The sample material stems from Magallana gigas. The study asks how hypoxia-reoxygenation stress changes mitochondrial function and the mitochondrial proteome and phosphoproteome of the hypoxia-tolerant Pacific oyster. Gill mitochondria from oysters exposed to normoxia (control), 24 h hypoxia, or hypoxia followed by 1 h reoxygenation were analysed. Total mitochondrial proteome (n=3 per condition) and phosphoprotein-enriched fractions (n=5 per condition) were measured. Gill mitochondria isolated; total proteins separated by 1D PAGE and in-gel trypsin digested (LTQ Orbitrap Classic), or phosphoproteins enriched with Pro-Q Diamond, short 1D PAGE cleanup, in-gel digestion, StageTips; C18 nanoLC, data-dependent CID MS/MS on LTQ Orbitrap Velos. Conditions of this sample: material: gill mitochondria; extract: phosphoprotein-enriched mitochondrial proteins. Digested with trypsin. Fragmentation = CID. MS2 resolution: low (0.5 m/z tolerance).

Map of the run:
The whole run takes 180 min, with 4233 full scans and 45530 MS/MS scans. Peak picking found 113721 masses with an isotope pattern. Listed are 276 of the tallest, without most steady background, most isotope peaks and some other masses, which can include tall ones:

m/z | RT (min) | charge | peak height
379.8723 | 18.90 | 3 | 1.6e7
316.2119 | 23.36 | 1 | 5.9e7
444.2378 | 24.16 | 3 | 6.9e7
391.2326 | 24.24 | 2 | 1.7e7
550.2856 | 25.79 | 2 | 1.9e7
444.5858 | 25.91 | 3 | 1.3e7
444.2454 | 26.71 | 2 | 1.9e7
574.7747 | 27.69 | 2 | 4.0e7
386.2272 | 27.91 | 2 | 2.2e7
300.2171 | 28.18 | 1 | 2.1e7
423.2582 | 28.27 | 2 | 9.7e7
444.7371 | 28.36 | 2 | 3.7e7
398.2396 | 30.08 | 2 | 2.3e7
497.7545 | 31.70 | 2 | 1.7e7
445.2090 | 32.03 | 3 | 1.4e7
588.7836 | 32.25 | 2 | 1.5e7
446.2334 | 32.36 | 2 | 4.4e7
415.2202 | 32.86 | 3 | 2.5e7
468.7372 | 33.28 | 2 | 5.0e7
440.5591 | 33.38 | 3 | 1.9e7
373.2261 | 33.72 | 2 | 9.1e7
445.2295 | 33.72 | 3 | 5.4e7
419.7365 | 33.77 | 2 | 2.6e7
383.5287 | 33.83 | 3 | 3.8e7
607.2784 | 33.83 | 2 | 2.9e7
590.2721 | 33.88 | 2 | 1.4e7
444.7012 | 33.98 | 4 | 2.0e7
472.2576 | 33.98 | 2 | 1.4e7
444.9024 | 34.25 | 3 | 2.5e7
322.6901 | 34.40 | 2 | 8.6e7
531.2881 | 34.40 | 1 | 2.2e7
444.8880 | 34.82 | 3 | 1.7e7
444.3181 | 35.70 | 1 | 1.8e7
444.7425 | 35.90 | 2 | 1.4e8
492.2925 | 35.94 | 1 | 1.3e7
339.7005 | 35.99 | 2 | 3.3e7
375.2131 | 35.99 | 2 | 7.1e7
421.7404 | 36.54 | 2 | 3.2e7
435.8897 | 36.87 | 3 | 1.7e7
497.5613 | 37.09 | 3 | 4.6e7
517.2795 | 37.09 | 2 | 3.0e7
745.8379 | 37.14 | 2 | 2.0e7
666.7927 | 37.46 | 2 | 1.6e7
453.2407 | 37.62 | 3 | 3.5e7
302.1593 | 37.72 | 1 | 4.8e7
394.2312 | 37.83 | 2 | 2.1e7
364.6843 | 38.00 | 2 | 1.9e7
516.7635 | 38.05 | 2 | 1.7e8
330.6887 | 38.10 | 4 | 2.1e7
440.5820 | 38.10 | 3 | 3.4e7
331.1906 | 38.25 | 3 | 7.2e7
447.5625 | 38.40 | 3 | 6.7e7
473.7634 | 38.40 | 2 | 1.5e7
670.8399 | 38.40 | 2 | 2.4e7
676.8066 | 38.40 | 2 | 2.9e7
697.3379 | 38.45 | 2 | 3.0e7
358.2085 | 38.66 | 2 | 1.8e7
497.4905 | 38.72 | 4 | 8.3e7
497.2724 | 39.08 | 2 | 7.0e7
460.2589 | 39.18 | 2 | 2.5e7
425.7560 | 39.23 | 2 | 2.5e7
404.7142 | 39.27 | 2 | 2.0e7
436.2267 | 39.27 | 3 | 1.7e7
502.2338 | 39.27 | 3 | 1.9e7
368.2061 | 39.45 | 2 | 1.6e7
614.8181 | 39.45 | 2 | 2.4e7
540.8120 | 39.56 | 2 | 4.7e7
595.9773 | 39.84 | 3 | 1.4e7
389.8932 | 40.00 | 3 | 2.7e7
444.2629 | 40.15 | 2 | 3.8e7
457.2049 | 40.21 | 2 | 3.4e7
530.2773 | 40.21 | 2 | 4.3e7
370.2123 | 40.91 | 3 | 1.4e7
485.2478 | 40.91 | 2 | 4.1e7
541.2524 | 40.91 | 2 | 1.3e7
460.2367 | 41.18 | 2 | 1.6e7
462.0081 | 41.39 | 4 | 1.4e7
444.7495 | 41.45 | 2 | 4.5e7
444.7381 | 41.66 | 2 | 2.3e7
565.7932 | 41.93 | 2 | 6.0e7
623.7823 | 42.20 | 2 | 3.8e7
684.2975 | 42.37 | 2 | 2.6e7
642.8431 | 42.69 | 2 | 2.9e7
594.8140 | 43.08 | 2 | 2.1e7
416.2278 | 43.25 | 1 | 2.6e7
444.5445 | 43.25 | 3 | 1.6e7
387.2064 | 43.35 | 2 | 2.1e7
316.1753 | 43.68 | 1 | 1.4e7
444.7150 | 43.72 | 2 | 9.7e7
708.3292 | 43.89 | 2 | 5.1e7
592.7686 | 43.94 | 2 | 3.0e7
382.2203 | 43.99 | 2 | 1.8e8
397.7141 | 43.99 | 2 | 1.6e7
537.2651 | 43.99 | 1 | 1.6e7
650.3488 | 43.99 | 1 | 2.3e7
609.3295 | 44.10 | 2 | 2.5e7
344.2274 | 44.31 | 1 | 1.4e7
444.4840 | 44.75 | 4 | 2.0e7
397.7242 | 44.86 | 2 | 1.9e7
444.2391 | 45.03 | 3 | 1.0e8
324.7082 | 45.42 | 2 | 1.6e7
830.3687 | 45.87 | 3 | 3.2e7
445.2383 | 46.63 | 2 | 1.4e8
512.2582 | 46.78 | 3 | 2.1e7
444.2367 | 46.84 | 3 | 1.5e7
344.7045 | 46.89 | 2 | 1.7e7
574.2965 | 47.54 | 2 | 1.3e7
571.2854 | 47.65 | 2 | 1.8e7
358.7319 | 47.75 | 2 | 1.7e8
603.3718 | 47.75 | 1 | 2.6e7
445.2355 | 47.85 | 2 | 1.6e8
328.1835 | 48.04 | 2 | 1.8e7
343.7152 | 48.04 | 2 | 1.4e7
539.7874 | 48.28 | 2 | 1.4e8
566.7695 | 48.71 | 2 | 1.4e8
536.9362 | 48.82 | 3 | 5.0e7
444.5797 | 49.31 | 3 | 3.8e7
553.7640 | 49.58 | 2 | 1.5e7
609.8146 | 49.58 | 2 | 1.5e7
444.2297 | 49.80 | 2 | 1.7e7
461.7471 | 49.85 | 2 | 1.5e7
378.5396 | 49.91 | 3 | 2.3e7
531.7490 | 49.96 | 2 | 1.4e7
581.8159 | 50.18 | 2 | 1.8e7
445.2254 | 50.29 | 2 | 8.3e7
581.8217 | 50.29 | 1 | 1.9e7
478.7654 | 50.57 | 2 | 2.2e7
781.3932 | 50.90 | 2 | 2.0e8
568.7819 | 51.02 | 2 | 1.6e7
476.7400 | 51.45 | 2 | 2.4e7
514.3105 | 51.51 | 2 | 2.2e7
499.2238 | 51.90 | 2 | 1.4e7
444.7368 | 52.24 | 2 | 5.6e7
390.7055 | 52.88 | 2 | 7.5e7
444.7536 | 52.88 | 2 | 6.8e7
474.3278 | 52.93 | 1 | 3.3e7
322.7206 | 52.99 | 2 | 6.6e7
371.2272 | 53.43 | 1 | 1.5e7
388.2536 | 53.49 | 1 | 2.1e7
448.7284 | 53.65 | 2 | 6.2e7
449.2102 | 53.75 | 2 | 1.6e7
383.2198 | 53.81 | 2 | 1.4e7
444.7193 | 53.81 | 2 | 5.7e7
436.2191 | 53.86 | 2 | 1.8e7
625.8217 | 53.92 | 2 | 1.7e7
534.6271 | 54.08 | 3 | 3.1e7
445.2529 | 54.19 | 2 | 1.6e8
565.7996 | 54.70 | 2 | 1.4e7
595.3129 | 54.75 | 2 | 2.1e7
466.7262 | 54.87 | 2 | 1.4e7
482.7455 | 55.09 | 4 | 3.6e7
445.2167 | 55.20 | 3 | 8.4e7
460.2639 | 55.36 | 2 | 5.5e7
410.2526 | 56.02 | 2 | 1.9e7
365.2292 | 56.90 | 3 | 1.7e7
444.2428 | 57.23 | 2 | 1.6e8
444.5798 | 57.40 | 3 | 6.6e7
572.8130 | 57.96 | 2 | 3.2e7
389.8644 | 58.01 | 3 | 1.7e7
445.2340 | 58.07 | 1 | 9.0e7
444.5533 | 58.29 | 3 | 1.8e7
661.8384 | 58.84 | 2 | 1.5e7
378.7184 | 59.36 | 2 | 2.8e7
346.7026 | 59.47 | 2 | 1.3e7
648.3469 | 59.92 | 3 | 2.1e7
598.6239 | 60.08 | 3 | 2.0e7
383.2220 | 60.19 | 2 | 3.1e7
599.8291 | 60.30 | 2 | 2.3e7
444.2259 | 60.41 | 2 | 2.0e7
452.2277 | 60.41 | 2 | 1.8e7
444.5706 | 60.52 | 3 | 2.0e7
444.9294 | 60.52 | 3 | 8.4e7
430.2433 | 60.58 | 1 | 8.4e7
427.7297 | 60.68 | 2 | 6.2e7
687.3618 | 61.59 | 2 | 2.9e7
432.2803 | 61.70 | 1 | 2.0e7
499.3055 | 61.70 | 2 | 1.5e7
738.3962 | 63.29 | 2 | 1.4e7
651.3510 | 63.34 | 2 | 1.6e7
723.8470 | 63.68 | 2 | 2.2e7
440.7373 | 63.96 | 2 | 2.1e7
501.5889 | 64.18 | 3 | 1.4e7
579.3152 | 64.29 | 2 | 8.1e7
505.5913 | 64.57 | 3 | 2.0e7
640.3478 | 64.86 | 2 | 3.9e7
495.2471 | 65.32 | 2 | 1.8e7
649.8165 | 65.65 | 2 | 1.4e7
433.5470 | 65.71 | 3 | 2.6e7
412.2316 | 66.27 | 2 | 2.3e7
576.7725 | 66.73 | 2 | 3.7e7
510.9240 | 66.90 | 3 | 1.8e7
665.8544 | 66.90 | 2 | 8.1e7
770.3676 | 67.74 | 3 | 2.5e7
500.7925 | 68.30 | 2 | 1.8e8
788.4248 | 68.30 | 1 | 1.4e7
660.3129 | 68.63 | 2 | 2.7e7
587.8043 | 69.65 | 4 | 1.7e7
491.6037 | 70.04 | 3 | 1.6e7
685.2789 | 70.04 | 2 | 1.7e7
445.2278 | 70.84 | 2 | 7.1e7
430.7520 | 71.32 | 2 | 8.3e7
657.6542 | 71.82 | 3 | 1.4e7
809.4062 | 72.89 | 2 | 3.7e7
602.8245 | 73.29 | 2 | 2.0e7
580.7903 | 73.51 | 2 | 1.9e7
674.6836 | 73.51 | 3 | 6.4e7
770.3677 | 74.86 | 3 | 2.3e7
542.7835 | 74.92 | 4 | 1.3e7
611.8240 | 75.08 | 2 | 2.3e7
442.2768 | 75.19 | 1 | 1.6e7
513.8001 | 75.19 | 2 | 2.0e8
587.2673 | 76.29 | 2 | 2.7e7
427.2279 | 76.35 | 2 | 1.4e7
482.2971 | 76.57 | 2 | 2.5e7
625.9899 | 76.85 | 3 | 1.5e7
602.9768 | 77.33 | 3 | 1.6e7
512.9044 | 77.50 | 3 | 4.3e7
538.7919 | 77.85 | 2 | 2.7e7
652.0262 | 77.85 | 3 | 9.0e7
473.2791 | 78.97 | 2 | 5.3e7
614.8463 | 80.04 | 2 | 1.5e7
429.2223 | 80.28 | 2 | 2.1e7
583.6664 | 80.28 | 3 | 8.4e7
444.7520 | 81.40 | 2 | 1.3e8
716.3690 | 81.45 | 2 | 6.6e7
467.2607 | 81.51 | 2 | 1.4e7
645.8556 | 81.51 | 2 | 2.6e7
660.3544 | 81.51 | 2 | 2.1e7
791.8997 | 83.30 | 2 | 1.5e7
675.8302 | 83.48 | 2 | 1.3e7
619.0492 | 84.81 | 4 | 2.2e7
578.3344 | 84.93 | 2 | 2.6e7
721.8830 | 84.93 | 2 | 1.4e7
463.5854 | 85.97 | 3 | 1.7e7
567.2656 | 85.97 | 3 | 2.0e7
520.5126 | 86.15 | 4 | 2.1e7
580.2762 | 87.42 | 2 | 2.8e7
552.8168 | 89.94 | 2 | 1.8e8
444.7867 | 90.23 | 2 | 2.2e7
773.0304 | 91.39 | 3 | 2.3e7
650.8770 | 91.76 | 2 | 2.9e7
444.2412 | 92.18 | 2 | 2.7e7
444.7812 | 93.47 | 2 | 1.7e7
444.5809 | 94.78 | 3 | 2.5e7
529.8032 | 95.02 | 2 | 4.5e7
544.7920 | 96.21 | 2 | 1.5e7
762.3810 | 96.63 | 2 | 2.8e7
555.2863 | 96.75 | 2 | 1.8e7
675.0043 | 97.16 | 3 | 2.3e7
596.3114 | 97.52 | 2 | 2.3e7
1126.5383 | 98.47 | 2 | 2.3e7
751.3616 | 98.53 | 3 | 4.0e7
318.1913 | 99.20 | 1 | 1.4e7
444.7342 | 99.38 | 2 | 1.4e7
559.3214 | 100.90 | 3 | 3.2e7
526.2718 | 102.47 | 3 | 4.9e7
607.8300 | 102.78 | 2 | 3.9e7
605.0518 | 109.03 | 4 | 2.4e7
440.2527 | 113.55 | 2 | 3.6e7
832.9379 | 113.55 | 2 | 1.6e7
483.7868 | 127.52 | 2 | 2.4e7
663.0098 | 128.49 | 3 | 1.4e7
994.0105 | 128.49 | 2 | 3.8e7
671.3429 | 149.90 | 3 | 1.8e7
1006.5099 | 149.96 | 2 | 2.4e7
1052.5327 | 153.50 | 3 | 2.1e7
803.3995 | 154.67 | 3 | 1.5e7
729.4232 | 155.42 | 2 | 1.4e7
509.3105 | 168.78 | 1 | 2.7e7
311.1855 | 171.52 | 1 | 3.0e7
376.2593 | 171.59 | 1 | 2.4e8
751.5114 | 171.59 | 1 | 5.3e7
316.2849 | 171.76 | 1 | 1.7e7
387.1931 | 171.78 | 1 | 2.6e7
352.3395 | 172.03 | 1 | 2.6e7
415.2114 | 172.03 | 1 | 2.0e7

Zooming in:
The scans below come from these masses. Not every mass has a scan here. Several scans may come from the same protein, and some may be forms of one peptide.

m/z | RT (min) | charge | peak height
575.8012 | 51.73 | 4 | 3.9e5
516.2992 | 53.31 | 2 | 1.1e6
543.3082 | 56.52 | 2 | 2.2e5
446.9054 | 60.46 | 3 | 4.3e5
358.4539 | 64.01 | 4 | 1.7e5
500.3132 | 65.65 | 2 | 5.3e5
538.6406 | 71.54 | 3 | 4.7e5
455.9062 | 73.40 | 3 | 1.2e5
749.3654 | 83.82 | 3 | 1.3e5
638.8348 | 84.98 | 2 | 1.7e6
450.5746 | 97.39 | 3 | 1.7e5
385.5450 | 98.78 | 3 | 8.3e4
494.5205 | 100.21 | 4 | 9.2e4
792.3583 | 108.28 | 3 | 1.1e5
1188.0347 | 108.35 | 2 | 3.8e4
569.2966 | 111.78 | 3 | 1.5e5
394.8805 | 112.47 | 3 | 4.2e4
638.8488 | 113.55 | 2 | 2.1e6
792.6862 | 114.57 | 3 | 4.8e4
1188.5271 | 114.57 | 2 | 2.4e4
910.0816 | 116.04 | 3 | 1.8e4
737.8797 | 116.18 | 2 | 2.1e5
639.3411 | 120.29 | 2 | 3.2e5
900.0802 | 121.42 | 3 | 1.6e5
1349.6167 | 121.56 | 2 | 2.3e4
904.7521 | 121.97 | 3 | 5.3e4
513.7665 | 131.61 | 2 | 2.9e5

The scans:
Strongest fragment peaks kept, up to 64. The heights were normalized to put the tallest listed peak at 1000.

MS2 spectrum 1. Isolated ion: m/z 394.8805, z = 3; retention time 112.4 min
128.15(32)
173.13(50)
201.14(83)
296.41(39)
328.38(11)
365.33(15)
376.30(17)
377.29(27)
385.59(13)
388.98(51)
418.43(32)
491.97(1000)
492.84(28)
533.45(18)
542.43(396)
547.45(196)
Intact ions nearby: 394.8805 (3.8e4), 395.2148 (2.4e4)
Matched peaks: {"173.13": "a2", "201.14": "b2", "296.41": "y4++", "388.98": "prec-H2O+++", "491.97": "y7++", "542.43": "y8++"}
Candidates, best first:
1. VTFEDLFRR, confident
From: 28S ribosomal protein S28, mitochondrial (A0A8W8NEB6, Magallana gigas)

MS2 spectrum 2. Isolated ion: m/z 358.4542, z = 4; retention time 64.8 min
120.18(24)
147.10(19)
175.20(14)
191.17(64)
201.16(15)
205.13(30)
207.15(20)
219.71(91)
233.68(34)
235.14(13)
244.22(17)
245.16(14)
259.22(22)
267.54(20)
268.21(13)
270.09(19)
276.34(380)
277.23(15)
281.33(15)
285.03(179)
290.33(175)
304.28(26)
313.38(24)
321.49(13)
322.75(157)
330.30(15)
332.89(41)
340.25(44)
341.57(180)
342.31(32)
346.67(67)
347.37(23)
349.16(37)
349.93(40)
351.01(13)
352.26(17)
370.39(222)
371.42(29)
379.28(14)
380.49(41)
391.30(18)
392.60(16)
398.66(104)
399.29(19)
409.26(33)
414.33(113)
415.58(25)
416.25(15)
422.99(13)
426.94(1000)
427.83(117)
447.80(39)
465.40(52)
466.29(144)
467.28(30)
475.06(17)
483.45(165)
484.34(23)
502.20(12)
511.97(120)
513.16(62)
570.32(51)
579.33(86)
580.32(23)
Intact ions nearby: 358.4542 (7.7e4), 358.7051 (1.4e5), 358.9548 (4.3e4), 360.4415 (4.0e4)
Matched peaks: {"285.03": "y7+++", "290.33": "b6++", "322.75": "y8+++", "341.57": "y9+++", "346.67": "b7++", "370.39": "y6++", "409.26": "b4", "426.94": "y7++", "466.29": "b5", "467.28": "b5 isotope", "483.45": "y8++", "511.97": "y9++", "579.33": "b6", "580.32": "b6 isotope"}
Candidates, best first:
1. AHSLGLINMHIPK, confident
From: Medium-chain specific acyl-CoA dehydrogenase, mitochondrial (A0A8W8KTG8, Magallana gigas)

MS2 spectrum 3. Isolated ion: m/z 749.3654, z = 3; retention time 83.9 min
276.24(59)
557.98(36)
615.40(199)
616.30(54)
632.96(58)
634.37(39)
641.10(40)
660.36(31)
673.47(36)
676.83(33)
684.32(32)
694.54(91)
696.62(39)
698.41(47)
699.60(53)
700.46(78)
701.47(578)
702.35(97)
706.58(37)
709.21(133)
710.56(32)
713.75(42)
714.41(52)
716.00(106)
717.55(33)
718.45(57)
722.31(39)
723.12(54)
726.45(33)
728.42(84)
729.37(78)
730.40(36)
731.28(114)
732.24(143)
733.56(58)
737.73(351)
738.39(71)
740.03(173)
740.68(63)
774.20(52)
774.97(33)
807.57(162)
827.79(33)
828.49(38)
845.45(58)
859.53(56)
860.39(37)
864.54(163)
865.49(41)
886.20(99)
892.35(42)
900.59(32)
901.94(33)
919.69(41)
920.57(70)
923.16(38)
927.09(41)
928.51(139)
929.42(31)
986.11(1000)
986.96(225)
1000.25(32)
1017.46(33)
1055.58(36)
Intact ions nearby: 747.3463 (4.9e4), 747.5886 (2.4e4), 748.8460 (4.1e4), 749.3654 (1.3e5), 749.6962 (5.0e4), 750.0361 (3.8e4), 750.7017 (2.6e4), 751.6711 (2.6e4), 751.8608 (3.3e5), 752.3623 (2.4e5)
Matched peaks: {"276.24": "b2", "615.40": "y10++", "660.36": "y5", "694.54": "b12++", "701.47": "y12++", "728.42": "b6-H2O", "731.28": "y6", "807.57": "y14++", "845.45": "b7", "859.53": "y7", "860.39": "y7 isotope", "864.54": "y15++", "928.51": "y16++", "986.11": "y17++", "1017.46": "b9"}
Candidates, best first:
1. FQDQNLVGDDRVQALENER, confident
From: Golgin subfamily A member 1 (A0A8W8KV02, Magallana gigas)

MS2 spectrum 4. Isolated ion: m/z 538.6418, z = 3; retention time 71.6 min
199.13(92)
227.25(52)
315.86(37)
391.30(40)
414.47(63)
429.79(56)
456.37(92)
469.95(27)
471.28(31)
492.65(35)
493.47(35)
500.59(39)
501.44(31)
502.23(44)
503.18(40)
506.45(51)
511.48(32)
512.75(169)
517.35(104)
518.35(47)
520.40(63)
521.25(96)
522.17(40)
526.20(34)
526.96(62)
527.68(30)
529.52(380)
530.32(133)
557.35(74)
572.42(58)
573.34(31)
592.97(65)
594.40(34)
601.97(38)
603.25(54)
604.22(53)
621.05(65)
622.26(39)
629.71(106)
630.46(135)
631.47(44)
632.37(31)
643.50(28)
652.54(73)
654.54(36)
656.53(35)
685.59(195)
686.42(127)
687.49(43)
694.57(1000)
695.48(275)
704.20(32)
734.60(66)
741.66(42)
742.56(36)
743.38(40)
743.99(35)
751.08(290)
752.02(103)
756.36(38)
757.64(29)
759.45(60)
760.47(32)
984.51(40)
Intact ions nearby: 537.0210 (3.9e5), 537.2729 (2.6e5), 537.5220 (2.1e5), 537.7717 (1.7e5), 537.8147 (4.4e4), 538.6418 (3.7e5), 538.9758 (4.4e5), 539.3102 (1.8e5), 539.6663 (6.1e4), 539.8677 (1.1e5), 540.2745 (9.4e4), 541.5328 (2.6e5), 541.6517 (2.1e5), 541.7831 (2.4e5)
Matched peaks: {"199.13": "a2", "227.25": "b2", "429.79": "y7++", "471.28": "b4", "517.35": "y4", "518.35": "y4 isotope", "572.42": "y9++", "629.71": "y10++", "630.46": "y5", "631.47": "y5 isotope", "685.59": "y11-H2O++", "694.57": "y11++", "734.60": "b12++", "751.08": "y12++", "756.36": "b6", "759.45": "y6", "760.47": "y6 isotope", "984.51": "b8"}
Candidates, best first:
1. LLEDREVELLKEK, confident
From: 28S ribosomal protein S28, mitochondrial (A0A8W8NEB6, Magallana gigas)

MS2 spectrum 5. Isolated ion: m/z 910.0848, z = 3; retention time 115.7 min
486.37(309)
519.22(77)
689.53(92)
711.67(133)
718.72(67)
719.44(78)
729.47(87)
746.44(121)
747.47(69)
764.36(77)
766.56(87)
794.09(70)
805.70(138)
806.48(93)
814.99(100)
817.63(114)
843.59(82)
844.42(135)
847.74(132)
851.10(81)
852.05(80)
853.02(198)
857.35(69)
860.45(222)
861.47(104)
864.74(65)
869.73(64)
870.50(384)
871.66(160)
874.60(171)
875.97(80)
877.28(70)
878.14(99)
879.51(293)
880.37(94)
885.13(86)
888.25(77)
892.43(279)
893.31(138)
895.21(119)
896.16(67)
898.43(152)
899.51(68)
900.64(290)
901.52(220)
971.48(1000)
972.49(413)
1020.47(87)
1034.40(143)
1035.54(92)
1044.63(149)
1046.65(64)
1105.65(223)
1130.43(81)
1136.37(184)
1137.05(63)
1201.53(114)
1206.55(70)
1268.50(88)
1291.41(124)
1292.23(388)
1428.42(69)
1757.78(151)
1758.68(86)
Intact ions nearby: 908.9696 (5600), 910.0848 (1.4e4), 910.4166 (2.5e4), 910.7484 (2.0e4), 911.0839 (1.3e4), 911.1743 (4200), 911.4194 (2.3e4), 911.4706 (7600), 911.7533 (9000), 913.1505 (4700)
Matched peaks: {"486.37": "y11++", "519.22": "b4", "689.53": "y7", "729.47": "b6 or y8-NH3", "746.44": "y8", "747.47": "y8 isotope", "764.36": "b12++", "814.99": "b13++", "817.63": "y9", "857.35": "y10-NH3", "860.45": "b7", "861.47": "b7 isotope", "870.50": "b14-H2O++", "874.60": "y10", "879.51": "b14++", "971.48": "y11", "972.49": "y11 isotope", "1020.47": "b18++", "1034.40": "b8", "1035.54": "b8 isotope", "1105.65": "y21++ or b9", "1201.53": "y13", "1206.55": "b22++", "1268.50": "b10", "1291.41": "y24++ or b24++", "1428.42": "b11", "1757.78": "b14", "1758.68": "b14 isotope"}
Candidates, best first:
1. M[+15.9949]IEEPLMC[+71.0371]AYC[+57.0215]VTEPGAGSDVAGIK, possible
2. MIEEPLM[+15.9949]C[+71.0371]AYC[+57.0215]VTEPGAGSDVAGIK, unlikely
From: Medium-chain specific acyl-CoA dehydrogenase, mitochondrial (A0A8W8KTG8, Magallana gigas), if the peptide is right

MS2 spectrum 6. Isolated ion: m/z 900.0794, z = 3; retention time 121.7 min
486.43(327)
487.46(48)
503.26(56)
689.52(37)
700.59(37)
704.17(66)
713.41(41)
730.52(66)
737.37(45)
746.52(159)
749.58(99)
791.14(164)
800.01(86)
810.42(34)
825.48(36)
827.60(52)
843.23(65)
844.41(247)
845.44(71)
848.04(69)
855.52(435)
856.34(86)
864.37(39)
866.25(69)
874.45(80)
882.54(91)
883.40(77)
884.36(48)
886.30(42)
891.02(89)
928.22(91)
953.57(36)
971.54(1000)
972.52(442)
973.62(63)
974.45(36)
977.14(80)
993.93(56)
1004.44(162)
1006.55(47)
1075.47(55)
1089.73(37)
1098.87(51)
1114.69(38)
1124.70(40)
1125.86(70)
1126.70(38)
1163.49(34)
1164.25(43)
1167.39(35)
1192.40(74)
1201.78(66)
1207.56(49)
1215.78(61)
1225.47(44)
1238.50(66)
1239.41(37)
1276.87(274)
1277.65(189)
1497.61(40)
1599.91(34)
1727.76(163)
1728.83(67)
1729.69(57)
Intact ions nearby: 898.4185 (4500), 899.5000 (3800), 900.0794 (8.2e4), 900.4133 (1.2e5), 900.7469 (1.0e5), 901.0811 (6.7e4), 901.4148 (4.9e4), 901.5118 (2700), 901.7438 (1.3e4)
Matched peaks: {"486.43": "y11++", "503.26": "b4", "689.52": "y7", "713.41": "b6", "746.52": "y8", "749.58": "b12++", "791.14": "b13-H2O++", "800.01": "b13++", "844.41": "b7", "845.44": "b7 isotope", "848.04": "y17++", "855.52": "b14-H2O++", "864.37": "b14++", "874.45": "y10", "928.22": "y18++", "953.57": "y11-H2O", "971.54": "y11", "972.52": "y11 isotope", "977.14": "b17++", "1004.44": "b8", "1075.47": "b9", "1238.50": "b10", "1239.41": "b10 isotope", "1276.87": "b24++", "1497.61": "b12", "1727.76": "b14", "1728.83": "b14 isotope"}
Candidates, best first:
1. MIEEPLMC[+57.0215]AYC[+57.0215]VTEPGAGSDVAGIK, confident
From: Medium-chain specific acyl-CoA dehydrogenase, mitochondrial (A0A8W8KTG8, Magallana gigas)

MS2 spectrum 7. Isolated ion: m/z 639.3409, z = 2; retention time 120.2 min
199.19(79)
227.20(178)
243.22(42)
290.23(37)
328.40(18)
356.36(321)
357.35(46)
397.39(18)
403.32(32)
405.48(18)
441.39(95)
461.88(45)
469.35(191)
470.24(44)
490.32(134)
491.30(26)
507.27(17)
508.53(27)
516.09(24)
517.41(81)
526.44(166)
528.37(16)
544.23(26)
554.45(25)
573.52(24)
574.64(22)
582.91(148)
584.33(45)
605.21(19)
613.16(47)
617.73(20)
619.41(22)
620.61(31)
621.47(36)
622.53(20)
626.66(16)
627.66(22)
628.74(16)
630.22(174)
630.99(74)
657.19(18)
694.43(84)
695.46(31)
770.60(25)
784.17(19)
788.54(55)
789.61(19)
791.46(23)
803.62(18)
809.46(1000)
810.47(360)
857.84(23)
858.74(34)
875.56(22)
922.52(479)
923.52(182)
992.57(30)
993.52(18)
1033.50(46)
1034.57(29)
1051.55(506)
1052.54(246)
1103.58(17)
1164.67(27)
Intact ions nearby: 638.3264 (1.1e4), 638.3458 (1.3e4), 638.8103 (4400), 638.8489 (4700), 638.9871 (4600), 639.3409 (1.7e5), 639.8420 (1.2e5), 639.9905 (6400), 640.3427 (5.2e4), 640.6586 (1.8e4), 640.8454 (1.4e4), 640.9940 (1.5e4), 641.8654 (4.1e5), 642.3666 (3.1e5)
Matched peaks: {"199.19": "a2", "227.20": "b2", "290.23": "y2", "356.36": "b3", "357.35": "b3 isotope", "403.32": "y3", "441.39": "a4", "461.88": "y8++", "469.35": "b4", "470.24": "b4 isotope", "490.32": "y4", "491.30": "y4 isotope", "517.41": "y9-H2O++", "526.44": "y9++", "582.91": "y10++", "584.33": "b5", "619.41": "y5-H2O", "630.22": "prec-H2O++", "694.43": "y6", "695.46": "y6 isotope", "770.60": "b7-H2O", "788.54": "b7", "789.61": "b7 isotope", "791.46": "y7-H2O", "809.46": "y7", "810.47": "y7 isotope", "875.56": "b8", "922.52": "y8", "923.52": "y8 isotope", "1033.50": "y9-H2O", "1051.55": "y9", "1052.54": "y9 isotope", "1103.58": "b10", "1164.67": "y10"}
Candidates, best first:
1. ILEIN[+0.9840]GFSLDR, confident
From: Synaptojanin-2-binding protein (A0A8W8HTQ7, Magallana gigas)

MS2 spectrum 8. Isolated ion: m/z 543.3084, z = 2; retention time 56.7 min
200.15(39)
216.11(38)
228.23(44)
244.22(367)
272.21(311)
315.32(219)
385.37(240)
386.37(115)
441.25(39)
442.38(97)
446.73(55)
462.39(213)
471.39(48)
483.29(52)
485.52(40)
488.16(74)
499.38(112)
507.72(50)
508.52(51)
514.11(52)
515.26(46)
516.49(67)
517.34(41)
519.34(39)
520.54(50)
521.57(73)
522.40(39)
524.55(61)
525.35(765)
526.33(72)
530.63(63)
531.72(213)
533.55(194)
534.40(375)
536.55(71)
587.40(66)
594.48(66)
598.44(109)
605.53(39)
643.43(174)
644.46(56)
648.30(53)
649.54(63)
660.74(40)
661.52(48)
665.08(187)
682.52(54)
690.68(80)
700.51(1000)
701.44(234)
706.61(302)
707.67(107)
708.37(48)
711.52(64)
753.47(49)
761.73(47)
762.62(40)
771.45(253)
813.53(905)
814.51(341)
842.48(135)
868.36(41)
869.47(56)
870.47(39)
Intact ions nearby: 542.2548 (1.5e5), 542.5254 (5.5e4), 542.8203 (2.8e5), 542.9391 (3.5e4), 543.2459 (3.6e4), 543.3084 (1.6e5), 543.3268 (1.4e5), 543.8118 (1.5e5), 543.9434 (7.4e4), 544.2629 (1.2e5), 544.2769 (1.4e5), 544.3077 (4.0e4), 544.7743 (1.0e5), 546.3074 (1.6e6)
Matched peaks: none made
Candidates, best first: unknown

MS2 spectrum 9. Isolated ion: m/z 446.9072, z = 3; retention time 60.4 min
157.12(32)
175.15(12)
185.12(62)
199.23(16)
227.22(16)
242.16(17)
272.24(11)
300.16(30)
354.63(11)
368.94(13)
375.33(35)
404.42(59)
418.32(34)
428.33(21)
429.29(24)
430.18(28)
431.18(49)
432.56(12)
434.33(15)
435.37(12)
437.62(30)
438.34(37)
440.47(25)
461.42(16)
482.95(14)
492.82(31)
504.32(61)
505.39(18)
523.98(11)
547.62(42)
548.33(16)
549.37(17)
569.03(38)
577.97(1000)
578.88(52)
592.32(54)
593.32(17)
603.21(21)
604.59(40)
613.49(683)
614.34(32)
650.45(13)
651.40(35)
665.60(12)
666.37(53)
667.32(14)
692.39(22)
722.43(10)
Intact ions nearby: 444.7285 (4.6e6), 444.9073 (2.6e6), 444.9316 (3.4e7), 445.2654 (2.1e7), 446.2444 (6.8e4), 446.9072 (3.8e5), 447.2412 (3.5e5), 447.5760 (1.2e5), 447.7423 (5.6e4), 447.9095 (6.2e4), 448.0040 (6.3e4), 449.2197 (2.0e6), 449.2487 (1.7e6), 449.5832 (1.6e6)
Matched peaks: {"185.12": "b2", "375.33": "y3", "418.32": "b8++", "492.82": "y8++", "504.32": "y4", "505.39": "y4 isotope", "577.97": "y10++", "613.49": "y11++"}
Candidates, best first:
1. IAGLHDEVESIR, confident
From: Beta-chimaerin (A0A8W8NBR3, Magallana gigas)

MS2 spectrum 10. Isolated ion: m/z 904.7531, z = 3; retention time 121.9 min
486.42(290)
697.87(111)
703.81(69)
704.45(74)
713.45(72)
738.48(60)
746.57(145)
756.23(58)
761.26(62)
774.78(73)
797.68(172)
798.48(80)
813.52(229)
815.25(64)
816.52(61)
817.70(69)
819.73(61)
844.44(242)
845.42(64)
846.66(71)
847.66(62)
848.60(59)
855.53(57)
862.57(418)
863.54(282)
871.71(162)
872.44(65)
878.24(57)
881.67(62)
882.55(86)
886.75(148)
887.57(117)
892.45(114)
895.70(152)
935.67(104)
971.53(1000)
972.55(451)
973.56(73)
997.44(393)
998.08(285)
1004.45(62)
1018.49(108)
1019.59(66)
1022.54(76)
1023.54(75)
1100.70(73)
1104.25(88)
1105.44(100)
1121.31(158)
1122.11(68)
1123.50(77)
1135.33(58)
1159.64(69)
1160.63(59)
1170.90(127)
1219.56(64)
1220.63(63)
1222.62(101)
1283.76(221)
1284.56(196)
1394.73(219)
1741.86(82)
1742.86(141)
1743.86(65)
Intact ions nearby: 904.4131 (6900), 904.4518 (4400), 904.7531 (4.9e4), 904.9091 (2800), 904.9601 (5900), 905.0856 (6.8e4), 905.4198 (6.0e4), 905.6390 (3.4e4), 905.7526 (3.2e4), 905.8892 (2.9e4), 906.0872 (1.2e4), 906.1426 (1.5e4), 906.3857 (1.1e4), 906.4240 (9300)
Matched peaks: {"486.42": "y11++", "713.45": "b6", "746.57": "y8", "816.52": "a7", "819.73": "y16++", "844.44": "b7", "845.42": "b7 isotope", "862.57": "b14-H2O++", "871.71": "b14++", "971.53": "y11", "972.55": "y11 isotope", "1004.45": "b8", "1100.70": "y12", "1105.44": "y21++", "1283.76": "b24++", "1394.73": "b11-H2O", "1741.86": "b14"}
Candidates, best first:
1. MIEEPLMC[+57.0215]AYC[+71.0371]VTEPGAGSDVAGIK, possible
From: Medium-chain specific acyl-CoA dehydrogenase, mitochondrial (A0A8W8KTG8, Magallana gigas), if the peptide is right

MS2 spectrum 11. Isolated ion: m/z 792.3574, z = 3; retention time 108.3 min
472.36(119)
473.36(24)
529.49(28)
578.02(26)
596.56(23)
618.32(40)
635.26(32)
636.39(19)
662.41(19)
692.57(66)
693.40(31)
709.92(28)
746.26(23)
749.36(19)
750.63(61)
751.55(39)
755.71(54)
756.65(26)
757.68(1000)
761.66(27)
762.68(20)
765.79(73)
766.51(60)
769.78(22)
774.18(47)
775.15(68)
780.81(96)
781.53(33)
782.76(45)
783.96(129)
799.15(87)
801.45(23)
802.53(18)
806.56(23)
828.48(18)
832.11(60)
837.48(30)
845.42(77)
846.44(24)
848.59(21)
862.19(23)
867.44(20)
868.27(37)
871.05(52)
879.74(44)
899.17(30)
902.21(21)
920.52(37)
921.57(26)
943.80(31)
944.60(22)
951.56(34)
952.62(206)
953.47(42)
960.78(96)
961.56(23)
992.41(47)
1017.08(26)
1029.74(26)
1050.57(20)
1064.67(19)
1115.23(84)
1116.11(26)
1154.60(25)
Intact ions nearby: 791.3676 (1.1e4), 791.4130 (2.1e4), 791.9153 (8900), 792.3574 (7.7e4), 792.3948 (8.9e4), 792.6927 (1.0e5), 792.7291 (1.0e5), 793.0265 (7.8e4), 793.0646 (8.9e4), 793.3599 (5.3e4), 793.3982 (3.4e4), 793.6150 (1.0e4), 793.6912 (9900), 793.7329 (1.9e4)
Matched peaks: {"472.36": "y4", "473.36": "y4 isotope", "757.68": "y14-NH3++", "837.48": "y7", "845.42": "b8", "846.44": "b8 isotope", "951.56": "y8", "952.62": "b18++", "1115.23": "b21++"}
Candidates, best first:
1. C[+57.0215]ATDAVQVFGGNGFNSDYPVEK, probable
From: Medium-chain specific acyl-CoA dehydrogenase, mitochondrial (A0A8W8KTG8, Magallana gigas)

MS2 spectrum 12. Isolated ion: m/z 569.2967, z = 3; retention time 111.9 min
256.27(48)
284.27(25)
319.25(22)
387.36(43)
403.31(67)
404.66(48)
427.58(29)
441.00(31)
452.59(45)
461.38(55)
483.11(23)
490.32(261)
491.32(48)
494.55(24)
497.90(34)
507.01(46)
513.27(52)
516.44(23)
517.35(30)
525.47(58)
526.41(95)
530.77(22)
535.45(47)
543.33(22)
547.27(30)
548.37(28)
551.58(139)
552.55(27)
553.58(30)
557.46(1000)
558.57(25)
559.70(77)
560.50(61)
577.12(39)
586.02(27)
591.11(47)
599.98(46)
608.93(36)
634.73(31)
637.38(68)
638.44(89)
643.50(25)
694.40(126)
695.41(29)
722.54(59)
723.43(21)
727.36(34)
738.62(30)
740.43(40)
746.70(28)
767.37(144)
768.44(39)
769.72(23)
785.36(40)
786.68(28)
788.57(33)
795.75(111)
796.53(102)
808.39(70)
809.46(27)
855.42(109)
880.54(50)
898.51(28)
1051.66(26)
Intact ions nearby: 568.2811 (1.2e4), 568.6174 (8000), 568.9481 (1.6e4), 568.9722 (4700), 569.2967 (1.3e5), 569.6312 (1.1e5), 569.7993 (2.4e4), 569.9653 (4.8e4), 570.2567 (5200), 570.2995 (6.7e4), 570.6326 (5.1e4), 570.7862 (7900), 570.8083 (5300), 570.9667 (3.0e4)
Compared with scan 7, the neutral mass is about 428.20 Da heavier. Shared peaks include that scan's y3, y4 and y6.
Matched peaks: {"403.31": "y3", "461.38": "y8++", "490.32": "y4", "491.32": "y4 isotope", "535.45": "b10++", "543.33": "b5", "608.93": "b11++", "637.38": "y5", "638.44": "b6-H2O", "694.40": "y6", "695.41": "y6 isotope", "767.37": "b7-H2O", "785.36": "b7", "808.39": "y7", "809.46": "y7 isotope", "880.54": "b8-H2O", "898.51": "b8"}
Candidates, best first:
1. EGDKILEINGFSLDR, confident
From: Synaptojanin-2-binding protein (A0A8W8HTQ7, Magallana gigas)

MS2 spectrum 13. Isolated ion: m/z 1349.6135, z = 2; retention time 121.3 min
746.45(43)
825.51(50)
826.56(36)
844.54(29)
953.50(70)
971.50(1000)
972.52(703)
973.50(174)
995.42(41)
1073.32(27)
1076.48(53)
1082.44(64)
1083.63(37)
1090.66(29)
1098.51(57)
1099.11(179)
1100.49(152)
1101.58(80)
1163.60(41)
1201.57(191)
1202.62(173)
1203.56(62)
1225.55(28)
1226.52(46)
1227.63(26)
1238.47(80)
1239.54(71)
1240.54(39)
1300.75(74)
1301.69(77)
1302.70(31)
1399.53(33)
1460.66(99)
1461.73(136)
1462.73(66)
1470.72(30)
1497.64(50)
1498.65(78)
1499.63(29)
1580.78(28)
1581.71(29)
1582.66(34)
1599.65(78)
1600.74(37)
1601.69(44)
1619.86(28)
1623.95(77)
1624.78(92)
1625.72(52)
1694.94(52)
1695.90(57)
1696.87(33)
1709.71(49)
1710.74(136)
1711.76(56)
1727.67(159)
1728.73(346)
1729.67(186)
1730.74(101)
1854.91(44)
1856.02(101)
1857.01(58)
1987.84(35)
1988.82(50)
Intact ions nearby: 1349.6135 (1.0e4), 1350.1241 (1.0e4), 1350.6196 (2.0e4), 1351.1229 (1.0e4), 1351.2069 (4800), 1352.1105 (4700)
The same neutral mass as scan 6, at another charge and at about the same time. Recurring here: scan 6's b10, b12, b14, y8 and y11.
Matched peaks: {"746.45": "y8", "953.50": "y11-H2O", "971.50": "y11", "972.52": "y11 isotope", "1082.44": "y12-H2O", "1083.63": "y12-H2O isotope", "1098.51": "y21++", "1100.49": "y12", "1101.58": "y12 isotope", "1201.57": "y13", "1202.62": "y13 isotope", "1238.47": "b10", "1239.54": "b10 isotope", "1300.75": "y14", "1460.66": "y15", "1497.64": "b12", "1709.71": "b14-H2O", "1727.67": "b14", "1854.91": "y18"}
Candidates, best first:
1. MIEEPLMC[+57.0215]AYC[+57.0215]VTEPGAGSDVAGIK, probable
From: Medium-chain specific acyl-CoA dehydrogenase, mitochondrial (A0A8W8KTG8, Magallana gigas)

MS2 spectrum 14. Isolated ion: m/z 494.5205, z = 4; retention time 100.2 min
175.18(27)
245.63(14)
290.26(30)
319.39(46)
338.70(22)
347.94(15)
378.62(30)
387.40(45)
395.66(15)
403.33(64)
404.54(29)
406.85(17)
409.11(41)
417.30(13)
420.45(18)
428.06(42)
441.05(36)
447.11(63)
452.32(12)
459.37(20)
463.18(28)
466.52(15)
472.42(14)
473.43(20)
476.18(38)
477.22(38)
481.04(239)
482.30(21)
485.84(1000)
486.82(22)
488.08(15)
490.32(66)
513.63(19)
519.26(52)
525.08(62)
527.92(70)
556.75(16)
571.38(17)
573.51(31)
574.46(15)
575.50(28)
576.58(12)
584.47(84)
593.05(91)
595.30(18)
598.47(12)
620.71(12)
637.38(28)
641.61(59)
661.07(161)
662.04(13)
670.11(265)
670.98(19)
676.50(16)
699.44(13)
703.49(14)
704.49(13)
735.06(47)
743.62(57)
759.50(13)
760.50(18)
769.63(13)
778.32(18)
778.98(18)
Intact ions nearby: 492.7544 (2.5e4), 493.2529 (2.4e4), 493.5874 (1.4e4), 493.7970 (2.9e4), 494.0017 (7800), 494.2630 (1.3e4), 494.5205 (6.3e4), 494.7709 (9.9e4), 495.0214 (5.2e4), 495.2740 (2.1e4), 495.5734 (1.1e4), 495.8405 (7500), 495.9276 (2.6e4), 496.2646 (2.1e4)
Compared with scan 12, this peptide measures about 269.18 Da heavier. Shared peaks include that scan's y3 and y5. Shifted by that mass, divided by the ion's charge: that scan's b10++ to 670.11 (b12++ here), b11++ to 743.62 (b13++ here).
Matched peaks: {"175.18": "y1", "290.26": "y2", "403.33": "y3", "527.92": "b9++", "584.47": "b10++", "637.38": "y5", "641.61": "b11++", "661.07": "b12-H2O++", "670.11": "b12++", "743.62": "b13++"}
Candidates, best first:
1. LREGDKILEINGFSLDR, confident
From: Synaptojanin-2-binding protein (A0A8W8HTQ7, Magallana gigas)

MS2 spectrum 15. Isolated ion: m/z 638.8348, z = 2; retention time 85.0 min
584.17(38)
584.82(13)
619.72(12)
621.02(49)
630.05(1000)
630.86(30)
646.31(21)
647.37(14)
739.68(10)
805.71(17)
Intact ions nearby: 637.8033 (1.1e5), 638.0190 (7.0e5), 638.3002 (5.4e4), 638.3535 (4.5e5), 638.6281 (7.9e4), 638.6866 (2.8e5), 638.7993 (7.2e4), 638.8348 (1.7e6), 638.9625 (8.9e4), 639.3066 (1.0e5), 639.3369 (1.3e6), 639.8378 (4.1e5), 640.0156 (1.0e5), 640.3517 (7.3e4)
Matched peaks: none made
Candidates, best first: no reliable match

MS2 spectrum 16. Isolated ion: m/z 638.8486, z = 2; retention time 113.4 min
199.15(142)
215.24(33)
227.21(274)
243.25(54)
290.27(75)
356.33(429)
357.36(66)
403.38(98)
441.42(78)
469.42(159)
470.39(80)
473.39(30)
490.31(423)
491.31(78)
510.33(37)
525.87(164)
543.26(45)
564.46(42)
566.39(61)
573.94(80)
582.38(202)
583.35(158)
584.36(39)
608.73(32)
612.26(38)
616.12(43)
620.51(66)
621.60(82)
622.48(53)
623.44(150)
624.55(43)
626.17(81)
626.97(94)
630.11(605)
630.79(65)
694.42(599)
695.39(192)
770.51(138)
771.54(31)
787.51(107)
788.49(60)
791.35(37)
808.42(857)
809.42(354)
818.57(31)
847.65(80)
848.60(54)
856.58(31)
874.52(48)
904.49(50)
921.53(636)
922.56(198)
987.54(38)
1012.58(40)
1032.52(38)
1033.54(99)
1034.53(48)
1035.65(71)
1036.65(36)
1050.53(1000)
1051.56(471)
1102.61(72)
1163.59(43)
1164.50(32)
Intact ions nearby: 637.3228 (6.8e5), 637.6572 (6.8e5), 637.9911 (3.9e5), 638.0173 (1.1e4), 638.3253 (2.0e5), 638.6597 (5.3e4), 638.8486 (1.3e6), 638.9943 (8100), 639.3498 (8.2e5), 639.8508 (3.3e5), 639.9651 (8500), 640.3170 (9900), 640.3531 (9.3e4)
Compared with scan 7, the neutral mass is about 0.98 Da lighter. Shared peaks include scan 7's b2, b3, b4, y2, y3, y4 and y6.
Matched peaks: {"199.15": "a2", "227.21": "b2", "290.27": "y2", "356.33": "b3", "357.36": "b3 isotope", "403.38": "y3", "441.42": "a4", "469.42": "b4", "490.31": "y4", "491.31": "y4 isotope", "525.87": "y9++", "566.39": "b5-NH3", "582.38": "y10++", "623.44": "b6-NH3", "624.55": "b6-NH3 isotope", "630.11": "prec-H2O++", "694.42": "y6", "695.39": "y6 isotope", "770.51": "b7-NH3", "771.54": "b7-NH3 isotope", "787.51": "b7", "788.49": "b7 isotope", "791.35": "y7-NH3", "808.42": "y7", "809.42": "y7 isotope", "856.58": "b8-H2O", "874.52": "b8", "904.49": "y8-NH3", "921.53": "y8", "922.56": "y8 isotope", "987.54": "b9", "1032.52": "y9-H2O", "1033.54": "y9-NH3", "1034.53": "y9-NH3 isotope", "1050.53": "y9", "1051.56": "y9 isotope", "1102.61": "b10", "1163.59": "y10", "1164.50": "y10 isotope"}
Candidates, best first:
1. ILEINGFSLDR, confident
From: Synaptojanin-2-binding protein (A0A8W8HTQ7, Magallana gigas)

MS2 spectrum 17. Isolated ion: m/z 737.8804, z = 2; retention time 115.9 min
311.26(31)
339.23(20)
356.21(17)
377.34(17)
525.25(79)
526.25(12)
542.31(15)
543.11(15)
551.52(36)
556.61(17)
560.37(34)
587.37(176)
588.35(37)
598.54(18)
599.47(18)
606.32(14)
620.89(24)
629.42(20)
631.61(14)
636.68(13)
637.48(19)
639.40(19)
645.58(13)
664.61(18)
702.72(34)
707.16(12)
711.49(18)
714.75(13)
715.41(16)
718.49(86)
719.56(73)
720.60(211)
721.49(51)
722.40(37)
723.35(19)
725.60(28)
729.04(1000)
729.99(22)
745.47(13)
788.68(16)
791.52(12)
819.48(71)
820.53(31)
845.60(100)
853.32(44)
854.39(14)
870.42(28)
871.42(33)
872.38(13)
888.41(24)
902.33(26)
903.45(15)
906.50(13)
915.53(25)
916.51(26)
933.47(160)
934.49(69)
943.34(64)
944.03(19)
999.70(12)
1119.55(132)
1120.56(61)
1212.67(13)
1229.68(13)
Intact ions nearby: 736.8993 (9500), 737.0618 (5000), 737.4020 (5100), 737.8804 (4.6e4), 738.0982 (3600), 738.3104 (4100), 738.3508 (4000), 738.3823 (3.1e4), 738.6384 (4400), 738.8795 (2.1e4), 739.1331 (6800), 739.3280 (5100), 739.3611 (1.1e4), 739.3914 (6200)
Matched peaks: {"339.23": "b4-NH3", "525.25": "b5-NH3", "526.25": "b5-NH3 isotope", "560.37": "y9++", "587.37": "y5", "588.35": "y5 isotope", "718.49": "y6", "729.04": "prec-H2O++", "819.48": "y7", "820.53": "y7 isotope", "870.42": "b8-H2O", "871.42": "b8-NH3", "872.38": "b8-NH3 isotope", "888.41": "b8", "915.53": "y8-H2O", "916.51": "y8-NH3", "933.47": "y8", "934.49": "y8 isotope", "1119.55": "y9", "1120.56": "y9 isotope"}
Candidates, best first:
1. QGGIWNTMPLMVK, confident
From: Vesicular integral-membrane protein VIP36 (CGI_10007093, K1P8G6, Magallana gigas)

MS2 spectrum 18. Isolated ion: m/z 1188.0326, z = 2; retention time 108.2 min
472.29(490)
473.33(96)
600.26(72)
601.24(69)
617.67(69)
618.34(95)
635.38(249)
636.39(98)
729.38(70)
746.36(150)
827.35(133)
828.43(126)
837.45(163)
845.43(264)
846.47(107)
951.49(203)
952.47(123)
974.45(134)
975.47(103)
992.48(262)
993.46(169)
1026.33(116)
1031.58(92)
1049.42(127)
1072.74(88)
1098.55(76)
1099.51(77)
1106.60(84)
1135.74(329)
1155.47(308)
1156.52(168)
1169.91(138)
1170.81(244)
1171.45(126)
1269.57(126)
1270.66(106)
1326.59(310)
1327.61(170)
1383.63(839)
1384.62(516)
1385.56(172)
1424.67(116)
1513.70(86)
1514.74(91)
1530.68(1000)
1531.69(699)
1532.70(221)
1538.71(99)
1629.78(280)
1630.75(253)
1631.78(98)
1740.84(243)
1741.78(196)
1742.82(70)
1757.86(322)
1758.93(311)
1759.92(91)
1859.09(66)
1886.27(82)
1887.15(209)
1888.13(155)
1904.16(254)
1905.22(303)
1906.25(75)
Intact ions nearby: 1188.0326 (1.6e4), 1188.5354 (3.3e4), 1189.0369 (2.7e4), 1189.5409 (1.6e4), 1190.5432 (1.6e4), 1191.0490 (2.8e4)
The same neutral mass as scan 11, in a different charge state and at about the same time. Recurring here: that scan's b8, y4, y7 and y8.
Matched peaks: {"472.29": "y4", "473.33": "y4 isotope", "600.26": "b6-H2O", "618.34": "b6 or y5-NH3", "635.38": "y5", "636.39": "y5 isotope", "729.38": "b7-NH3", "746.36": "b7", "827.35": "b8-H2O", "837.45": "y7", "845.43": "b8", "846.47": "b8 isotope", "951.49": "y8", "952.47": "y8 isotope", "974.45": "b9-H2O", "992.48": "b9", "993.46": "b9 isotope", "1031.58": "b10-H2O", "1049.42": "b10", "1072.74": "y20++", "1098.55": "y9", "1106.60": "b11", "1155.47": "y10", "1156.52": "y10 isotope", "1269.57": "y11", "1270.66": "y11 isotope", "1326.59": "y12", "1327.61": "y12 isotope", "1383.63": "y13", "1384.62": "y13 isotope", "1424.67": "b14", "1513.70": "y14-NH3", "1514.74": "y14-NH3 isotope", "1530.68": "y14", "1531.69": "y14 isotope", "1538.71": "b15", "1629.78": "y15", "1630.75": "y15 isotope", "1740.84": "b17 or y16-NH3", "1757.86": "y16", "1758.93": "y16 isotope"}
Candidates, best first:
1. C[+57.0215]ATDAVQVFGGNGFNSDYPVEK, confident
From: Medium-chain specific acyl-CoA dehydrogenase, mitochondrial (A0A8W8KTG8, Magallana gigas)

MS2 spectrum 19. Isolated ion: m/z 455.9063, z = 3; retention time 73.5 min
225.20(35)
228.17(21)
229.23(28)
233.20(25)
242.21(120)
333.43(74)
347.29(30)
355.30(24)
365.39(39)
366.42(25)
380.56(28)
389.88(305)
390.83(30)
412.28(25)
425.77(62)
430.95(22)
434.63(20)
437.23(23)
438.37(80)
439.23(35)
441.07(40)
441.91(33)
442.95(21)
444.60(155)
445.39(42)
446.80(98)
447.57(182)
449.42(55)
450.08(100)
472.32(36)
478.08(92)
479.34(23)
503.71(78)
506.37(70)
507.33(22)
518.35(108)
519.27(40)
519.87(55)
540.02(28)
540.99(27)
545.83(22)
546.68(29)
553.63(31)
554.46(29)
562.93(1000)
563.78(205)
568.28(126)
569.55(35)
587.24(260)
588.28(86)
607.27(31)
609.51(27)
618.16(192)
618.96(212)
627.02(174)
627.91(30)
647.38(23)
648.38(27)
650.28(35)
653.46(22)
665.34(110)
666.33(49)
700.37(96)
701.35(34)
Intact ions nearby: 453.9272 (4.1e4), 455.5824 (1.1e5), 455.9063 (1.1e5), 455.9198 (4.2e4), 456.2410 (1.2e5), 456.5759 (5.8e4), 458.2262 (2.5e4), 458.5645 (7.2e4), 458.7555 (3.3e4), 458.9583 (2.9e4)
Matched peaks: {"242.21": "b2 or b4++", "347.29": "y3", "355.30": "b3", "444.60": "b7++", "450.08": "prec-H2O+++", "478.08": "y4", "562.93": "y9++", "607.27": "y5", "627.02": "y10++"}
Candidates, best first:
1. LQLKEFEMAEK, confident
From: 28S ribosomal protein S28, mitochondrial (A0A8W8NEB6, Magallana gigas)

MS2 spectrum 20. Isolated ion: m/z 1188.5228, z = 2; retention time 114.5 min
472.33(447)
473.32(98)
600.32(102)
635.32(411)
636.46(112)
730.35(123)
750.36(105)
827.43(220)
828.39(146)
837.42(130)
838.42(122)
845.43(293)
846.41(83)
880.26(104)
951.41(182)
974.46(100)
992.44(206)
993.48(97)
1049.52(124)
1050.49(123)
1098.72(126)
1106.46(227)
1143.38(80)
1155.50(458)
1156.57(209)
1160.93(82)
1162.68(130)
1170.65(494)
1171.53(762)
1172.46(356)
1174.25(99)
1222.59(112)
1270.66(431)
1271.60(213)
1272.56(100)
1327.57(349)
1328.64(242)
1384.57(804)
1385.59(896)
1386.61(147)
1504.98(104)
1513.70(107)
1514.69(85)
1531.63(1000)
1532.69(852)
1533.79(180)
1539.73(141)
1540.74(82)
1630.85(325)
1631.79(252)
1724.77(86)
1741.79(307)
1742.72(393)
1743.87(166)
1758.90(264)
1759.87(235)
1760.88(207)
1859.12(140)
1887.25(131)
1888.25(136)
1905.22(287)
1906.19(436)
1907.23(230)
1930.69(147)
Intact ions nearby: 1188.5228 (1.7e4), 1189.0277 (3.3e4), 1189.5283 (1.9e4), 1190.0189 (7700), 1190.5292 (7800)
Compared with scan 18, this peptide measures about 0.98 Da heavier. Recurring here: scan 18's b10, b11, y4, y5, y7, y8, y9 and y10.
Matched peaks: {"472.33": "y4", "473.32": "y4 isotope", "600.32": "b6-H2O", "635.32": "y5", "636.46": "y5 isotope", "750.36": "y6", "827.43": "b8-H2O", "837.42": "y7", "845.43": "b8", "846.41": "b8 isotope", "880.26": "y16++", "951.41": "y8", "974.46": "b9-H2O", "992.44": "b9", "993.48": "b9 isotope", "1049.52": "b10", "1098.72": "y9", "1106.46": "b11", "1155.50": "y10", "1156.57": "y10 isotope", "1270.66": "y11", "1271.60": "y11 isotope", "1327.57": "y12", "1328.64": "y12 isotope", "1384.57": "y13", "1513.70": "y14-H2O", "1514.69": "y14-H2O isotope", "1531.63": "y14", "1532.69": "y14 isotope", "1539.73": "b15", "1540.74": "b15 isotope", "1630.85": "y15", "1631.79": "y15 isotope", "1724.77": "b17-NH3", "1741.79": "b17", "1742.72": "b17 isotope", "1758.90": "y16", "1759.87": "y16 isotope"}
Candidates, best first:
1. C[+57.0215]ATDAVQVFGGN[+0.9840]GFNSDYPVEK, probable
From: Medium-chain specific acyl-CoA dehydrogenase, mitochondrial (A0A8W8KTG8, Magallana gigas)

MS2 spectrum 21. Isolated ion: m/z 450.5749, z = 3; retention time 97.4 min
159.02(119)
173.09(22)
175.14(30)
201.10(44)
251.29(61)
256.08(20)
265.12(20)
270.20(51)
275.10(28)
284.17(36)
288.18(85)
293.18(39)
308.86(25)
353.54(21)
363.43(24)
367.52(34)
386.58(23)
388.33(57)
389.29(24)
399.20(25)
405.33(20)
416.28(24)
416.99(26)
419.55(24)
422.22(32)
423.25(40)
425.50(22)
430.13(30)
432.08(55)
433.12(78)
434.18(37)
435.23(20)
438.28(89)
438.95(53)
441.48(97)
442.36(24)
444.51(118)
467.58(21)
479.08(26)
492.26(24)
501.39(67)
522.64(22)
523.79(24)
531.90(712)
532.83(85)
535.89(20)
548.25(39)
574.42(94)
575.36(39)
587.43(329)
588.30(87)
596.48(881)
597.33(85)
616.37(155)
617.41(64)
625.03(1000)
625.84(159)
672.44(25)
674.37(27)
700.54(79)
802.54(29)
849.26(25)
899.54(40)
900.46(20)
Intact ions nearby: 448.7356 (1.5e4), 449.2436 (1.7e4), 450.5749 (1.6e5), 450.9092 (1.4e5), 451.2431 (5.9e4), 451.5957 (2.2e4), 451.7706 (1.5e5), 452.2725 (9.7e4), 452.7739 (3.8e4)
Matched peaks: {"288.18": "b3", "308.86": "y5++", "388.33": "y3", "441.48": "y7-H2O++", "444.51": "prec-H2O+++", "501.39": "y4", "531.90": "y8++", "548.25": "b5", "587.43": "y9-H2O++", "596.48": "y9++", "616.37": "y5", "617.41": "y5 isotope", "625.03": "y10++", "802.54": "y6", "849.26": "b7", "899.54": "y7", "900.46": "y7 isotope"}
Candidates, best first:
1. TGEYPWDIIKK, confident
From: Medium-chain specific acyl-CoA dehydrogenase, mitochondrial (A0A8W8KTG8, Magallana gigas)

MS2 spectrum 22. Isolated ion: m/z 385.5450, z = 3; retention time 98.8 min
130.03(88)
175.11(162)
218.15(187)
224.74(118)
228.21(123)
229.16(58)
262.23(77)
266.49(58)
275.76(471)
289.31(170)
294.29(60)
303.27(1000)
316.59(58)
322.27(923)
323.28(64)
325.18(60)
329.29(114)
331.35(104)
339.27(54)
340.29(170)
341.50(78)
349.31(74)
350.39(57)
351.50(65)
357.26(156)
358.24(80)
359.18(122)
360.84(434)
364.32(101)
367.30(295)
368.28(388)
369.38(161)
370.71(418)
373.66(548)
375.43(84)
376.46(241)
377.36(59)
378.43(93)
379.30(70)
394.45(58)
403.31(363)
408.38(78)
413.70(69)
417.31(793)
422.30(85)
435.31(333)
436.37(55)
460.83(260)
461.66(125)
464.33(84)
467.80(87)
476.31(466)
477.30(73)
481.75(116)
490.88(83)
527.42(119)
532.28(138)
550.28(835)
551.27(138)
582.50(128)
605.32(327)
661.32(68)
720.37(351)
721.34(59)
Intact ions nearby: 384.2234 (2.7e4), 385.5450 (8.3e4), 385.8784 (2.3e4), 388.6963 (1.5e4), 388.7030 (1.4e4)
Matched peaks: {"175.11": "y1", "218.15": "y3++", "228.21": "b2", "275.76": "y4++", "294.29": "b5-H2O++", "303.27": "b5++", "322.27": "y2", "329.29": "b3", "331.35": "y5-H2O++", "340.29": "y5++", "360.84": "b6++", "408.38": "b7-H2O++", "413.70": "y6++", "417.31": "b7++ or y3-H2O", "435.31": "y3", "436.37": "y3 isotope", "464.33": "y7++", "476.31": "b4", "477.30": "b4 isotope", "481.75": "b8-H2O++", "490.88": "b8++", "532.28": "y4-H2O", "550.28": "y4", "551.27": "y4 isotope", "605.32": "b5", "661.32": "y5-H2O", "720.37": "b6", "721.34": "b6 isotope"}
Candidates, best first:
1. KVTFEDLFR, confident
From: 28S ribosomal protein S28, mitochondrial (A0A8W8NEB6, Magallana gigas)

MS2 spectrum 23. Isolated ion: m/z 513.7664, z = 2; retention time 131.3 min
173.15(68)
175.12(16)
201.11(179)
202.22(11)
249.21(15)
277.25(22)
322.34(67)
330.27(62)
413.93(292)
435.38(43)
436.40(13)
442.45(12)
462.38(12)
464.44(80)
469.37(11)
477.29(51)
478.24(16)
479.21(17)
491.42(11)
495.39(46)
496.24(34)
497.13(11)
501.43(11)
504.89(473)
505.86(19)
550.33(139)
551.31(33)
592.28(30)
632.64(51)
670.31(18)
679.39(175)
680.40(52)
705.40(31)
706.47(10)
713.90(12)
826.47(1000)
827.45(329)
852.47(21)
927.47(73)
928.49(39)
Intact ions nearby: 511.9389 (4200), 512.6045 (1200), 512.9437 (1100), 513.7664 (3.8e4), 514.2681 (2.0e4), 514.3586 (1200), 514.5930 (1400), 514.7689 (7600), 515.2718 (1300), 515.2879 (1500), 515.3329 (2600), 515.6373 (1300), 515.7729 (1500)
Relative to scan 22, this peptide measures about 128.09 Da lighter. Recurring here: scan 22's y1, y2, y3, y4, y6++ and y7++. Moved by the same mass: that scan's b3 to 201.11 (b2 here), b5 to 477.29 (b4 here), b6 to 592.28 (b5 here).
Matched peaks: {"173.15": "a2", "175.12": "y1", "201.11": "b2", "322.34": "y2", "330.27": "b3-H2O", "413.93": "y6++", "435.38": "y3", "436.40": "y3 isotope", "464.44": "y7++", "477.29": "b4", "478.24": "b4 isotope", "504.89": "prec-H2O++", "550.33": "y4", "551.31": "y4 isotope", "592.28": "b5", "679.39": "y5", "680.40": "y5 isotope", "705.40": "b6", "706.47": "b6 isotope", "826.47": "y6", "827.45": "y6 isotope", "852.47": "b7", "927.47": "y7", "928.49": "y7 isotope"}
Candidates, best first:
1. VTFEDLFR, confident
From: 28S ribosomal protein S28, mitochondrial (A0A8W8NEB6, Magallana gigas)

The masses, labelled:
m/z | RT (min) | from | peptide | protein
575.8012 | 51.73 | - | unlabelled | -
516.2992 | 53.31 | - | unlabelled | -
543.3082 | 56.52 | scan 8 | unlabelled | -
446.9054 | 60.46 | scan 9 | IAGLHDEVESIR | Beta-chimaerin (A0A8W8NBR3)
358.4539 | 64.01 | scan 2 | AHSLGLINMHIPK | Medium-chain specific acyl-CoA dehydrogenase, mitochondrial (A0A8W8KTG8)
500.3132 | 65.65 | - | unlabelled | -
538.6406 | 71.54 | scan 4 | LLEDREVELLKEK | 28S ribosomal protein S28, mitochondrial (A0A8W8NEB6)
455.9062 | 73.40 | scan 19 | LQLKEFEMAEK | 28S ribosomal protein S28, mitochondrial (A0A8W8NEB6)
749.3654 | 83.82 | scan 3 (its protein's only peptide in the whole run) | FQDQNLVGDDRVQALENER | Golgin subfamily A member 1 (A0A8W8KV02) (rests on one peptide)
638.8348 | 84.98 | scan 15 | unlabelled | -
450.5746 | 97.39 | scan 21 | TGEYPWDIIKK | Medium-chain specific acyl-CoA dehydrogenase, mitochondrial (A0A8W8KTG8)
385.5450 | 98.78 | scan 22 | KVTFEDLFR | 28S ribosomal protein S28, mitochondrial (A0A8W8NEB6)
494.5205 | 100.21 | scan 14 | LREGDKILEINGFSLDR | Synaptojanin-2-binding protein (A0A8W8HTQ7)
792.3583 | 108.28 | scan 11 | C[+57.0215]ATDAVQVFGGNGFNSDYPVEK | Medium-chain specific acyl-CoA dehydrogenase, mitochondrial (A0A8W8KTG8)
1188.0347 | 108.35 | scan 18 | C[+57.0215]ATDAVQVFGGNGFNSDYPVEK | Medium-chain specific acyl-CoA dehydrogenase, mitochondrial (A0A8W8KTG8)
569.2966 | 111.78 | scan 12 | EGDKILEINGFSLDR | Synaptojanin-2-binding protein (A0A8W8HTQ7)
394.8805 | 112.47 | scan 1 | VTFEDLFRR | 28S ribosomal protein S28, mitochondrial (A0A8W8NEB6)
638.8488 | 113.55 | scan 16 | ILEINGFSLDR | Synaptojanin-2-binding protein (A0A8W8HTQ7)
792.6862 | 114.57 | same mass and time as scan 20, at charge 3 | C[+57.0215]ATDAVQVFGGN[+0.9840]GFNSDYPVEK | Medium-chain specific acyl-CoA dehydrogenase, mitochondrial (A0A8W8KTG8)
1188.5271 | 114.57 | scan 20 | C[+57.0215]ATDAVQVFGGN[+0.9840]GFNSDYPVEK | Medium-chain specific acyl-CoA dehydrogenase, mitochondrial (A0A8W8KTG8)
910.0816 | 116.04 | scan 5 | M[+15.9949]IEEPLMC[+71.0371]AYC[+57.0215]VTEPGAGSDVAGIK (uncertain) | Medium-chain specific acyl-CoA dehydrogenase, mitochondrial (A0A8W8KTG8), if the peptide is right
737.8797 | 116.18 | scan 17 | QGGIWNTMPLMVK | Vesicular integral-membrane protein VIP36 (K1P8G6)
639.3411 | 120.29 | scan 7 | ILEIN[+0.9840]GFSLDR | Synaptojanin-2-binding protein (A0A8W8HTQ7)
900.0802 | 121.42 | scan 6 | MIEEPLMC[+57.0215]AYC[+57.0215]VTEPGAGSDVAGIK | Medium-chain specific acyl-CoA dehydrogenase, mitochondrial (A0A8W8KTG8)
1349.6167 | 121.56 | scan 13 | MIEEPLMC[+57.0215]AYC[+57.0215]VTEPGAGSDVAGIK | Medium-chain specific acyl-CoA dehydrogenase, mitochondrial (A0A8W8KTG8)
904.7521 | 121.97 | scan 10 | MIEEPLMC[+57.0215]AYC[+71.0371]VTEPGAGSDVAGIK (only a guess) | Medium-chain specific acyl-CoA dehydrogenase, mitochondrial (A0A8W8KTG8), if the peptide is right
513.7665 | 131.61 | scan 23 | VTFEDLFR | 28S ribosomal protein S28, mitochondrial (A0A8W8NEB6)

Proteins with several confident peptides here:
- Scans 1, 4, 19, 22 and 23: 5 peptides of 28S ribosomal protein S28, mitochondrial (A0A8W8NEB6, Magallana gigas). These scans cover residues 37-49, 65-74 and 147-157 of its 194 residues.
- Scans 2, 6, 11, 13, 18, 20 and 21: 4 peptides of Medium-chain specific acyl-CoA dehydrogenase, mitochondrial (A0A8W8KTG8, Magallana gigas). These scans cover residues 66-89, 145-169 and 364-385 of its 417 residues. Scans 5 and 10 may belong here too.
- Scans 7, 12, 14 and 16: 3 peptides of Synaptojanin-2-binding protein (A0A8W8HTQ7, Magallana gigas). These scans cover residues 58-74 of its 165 residues.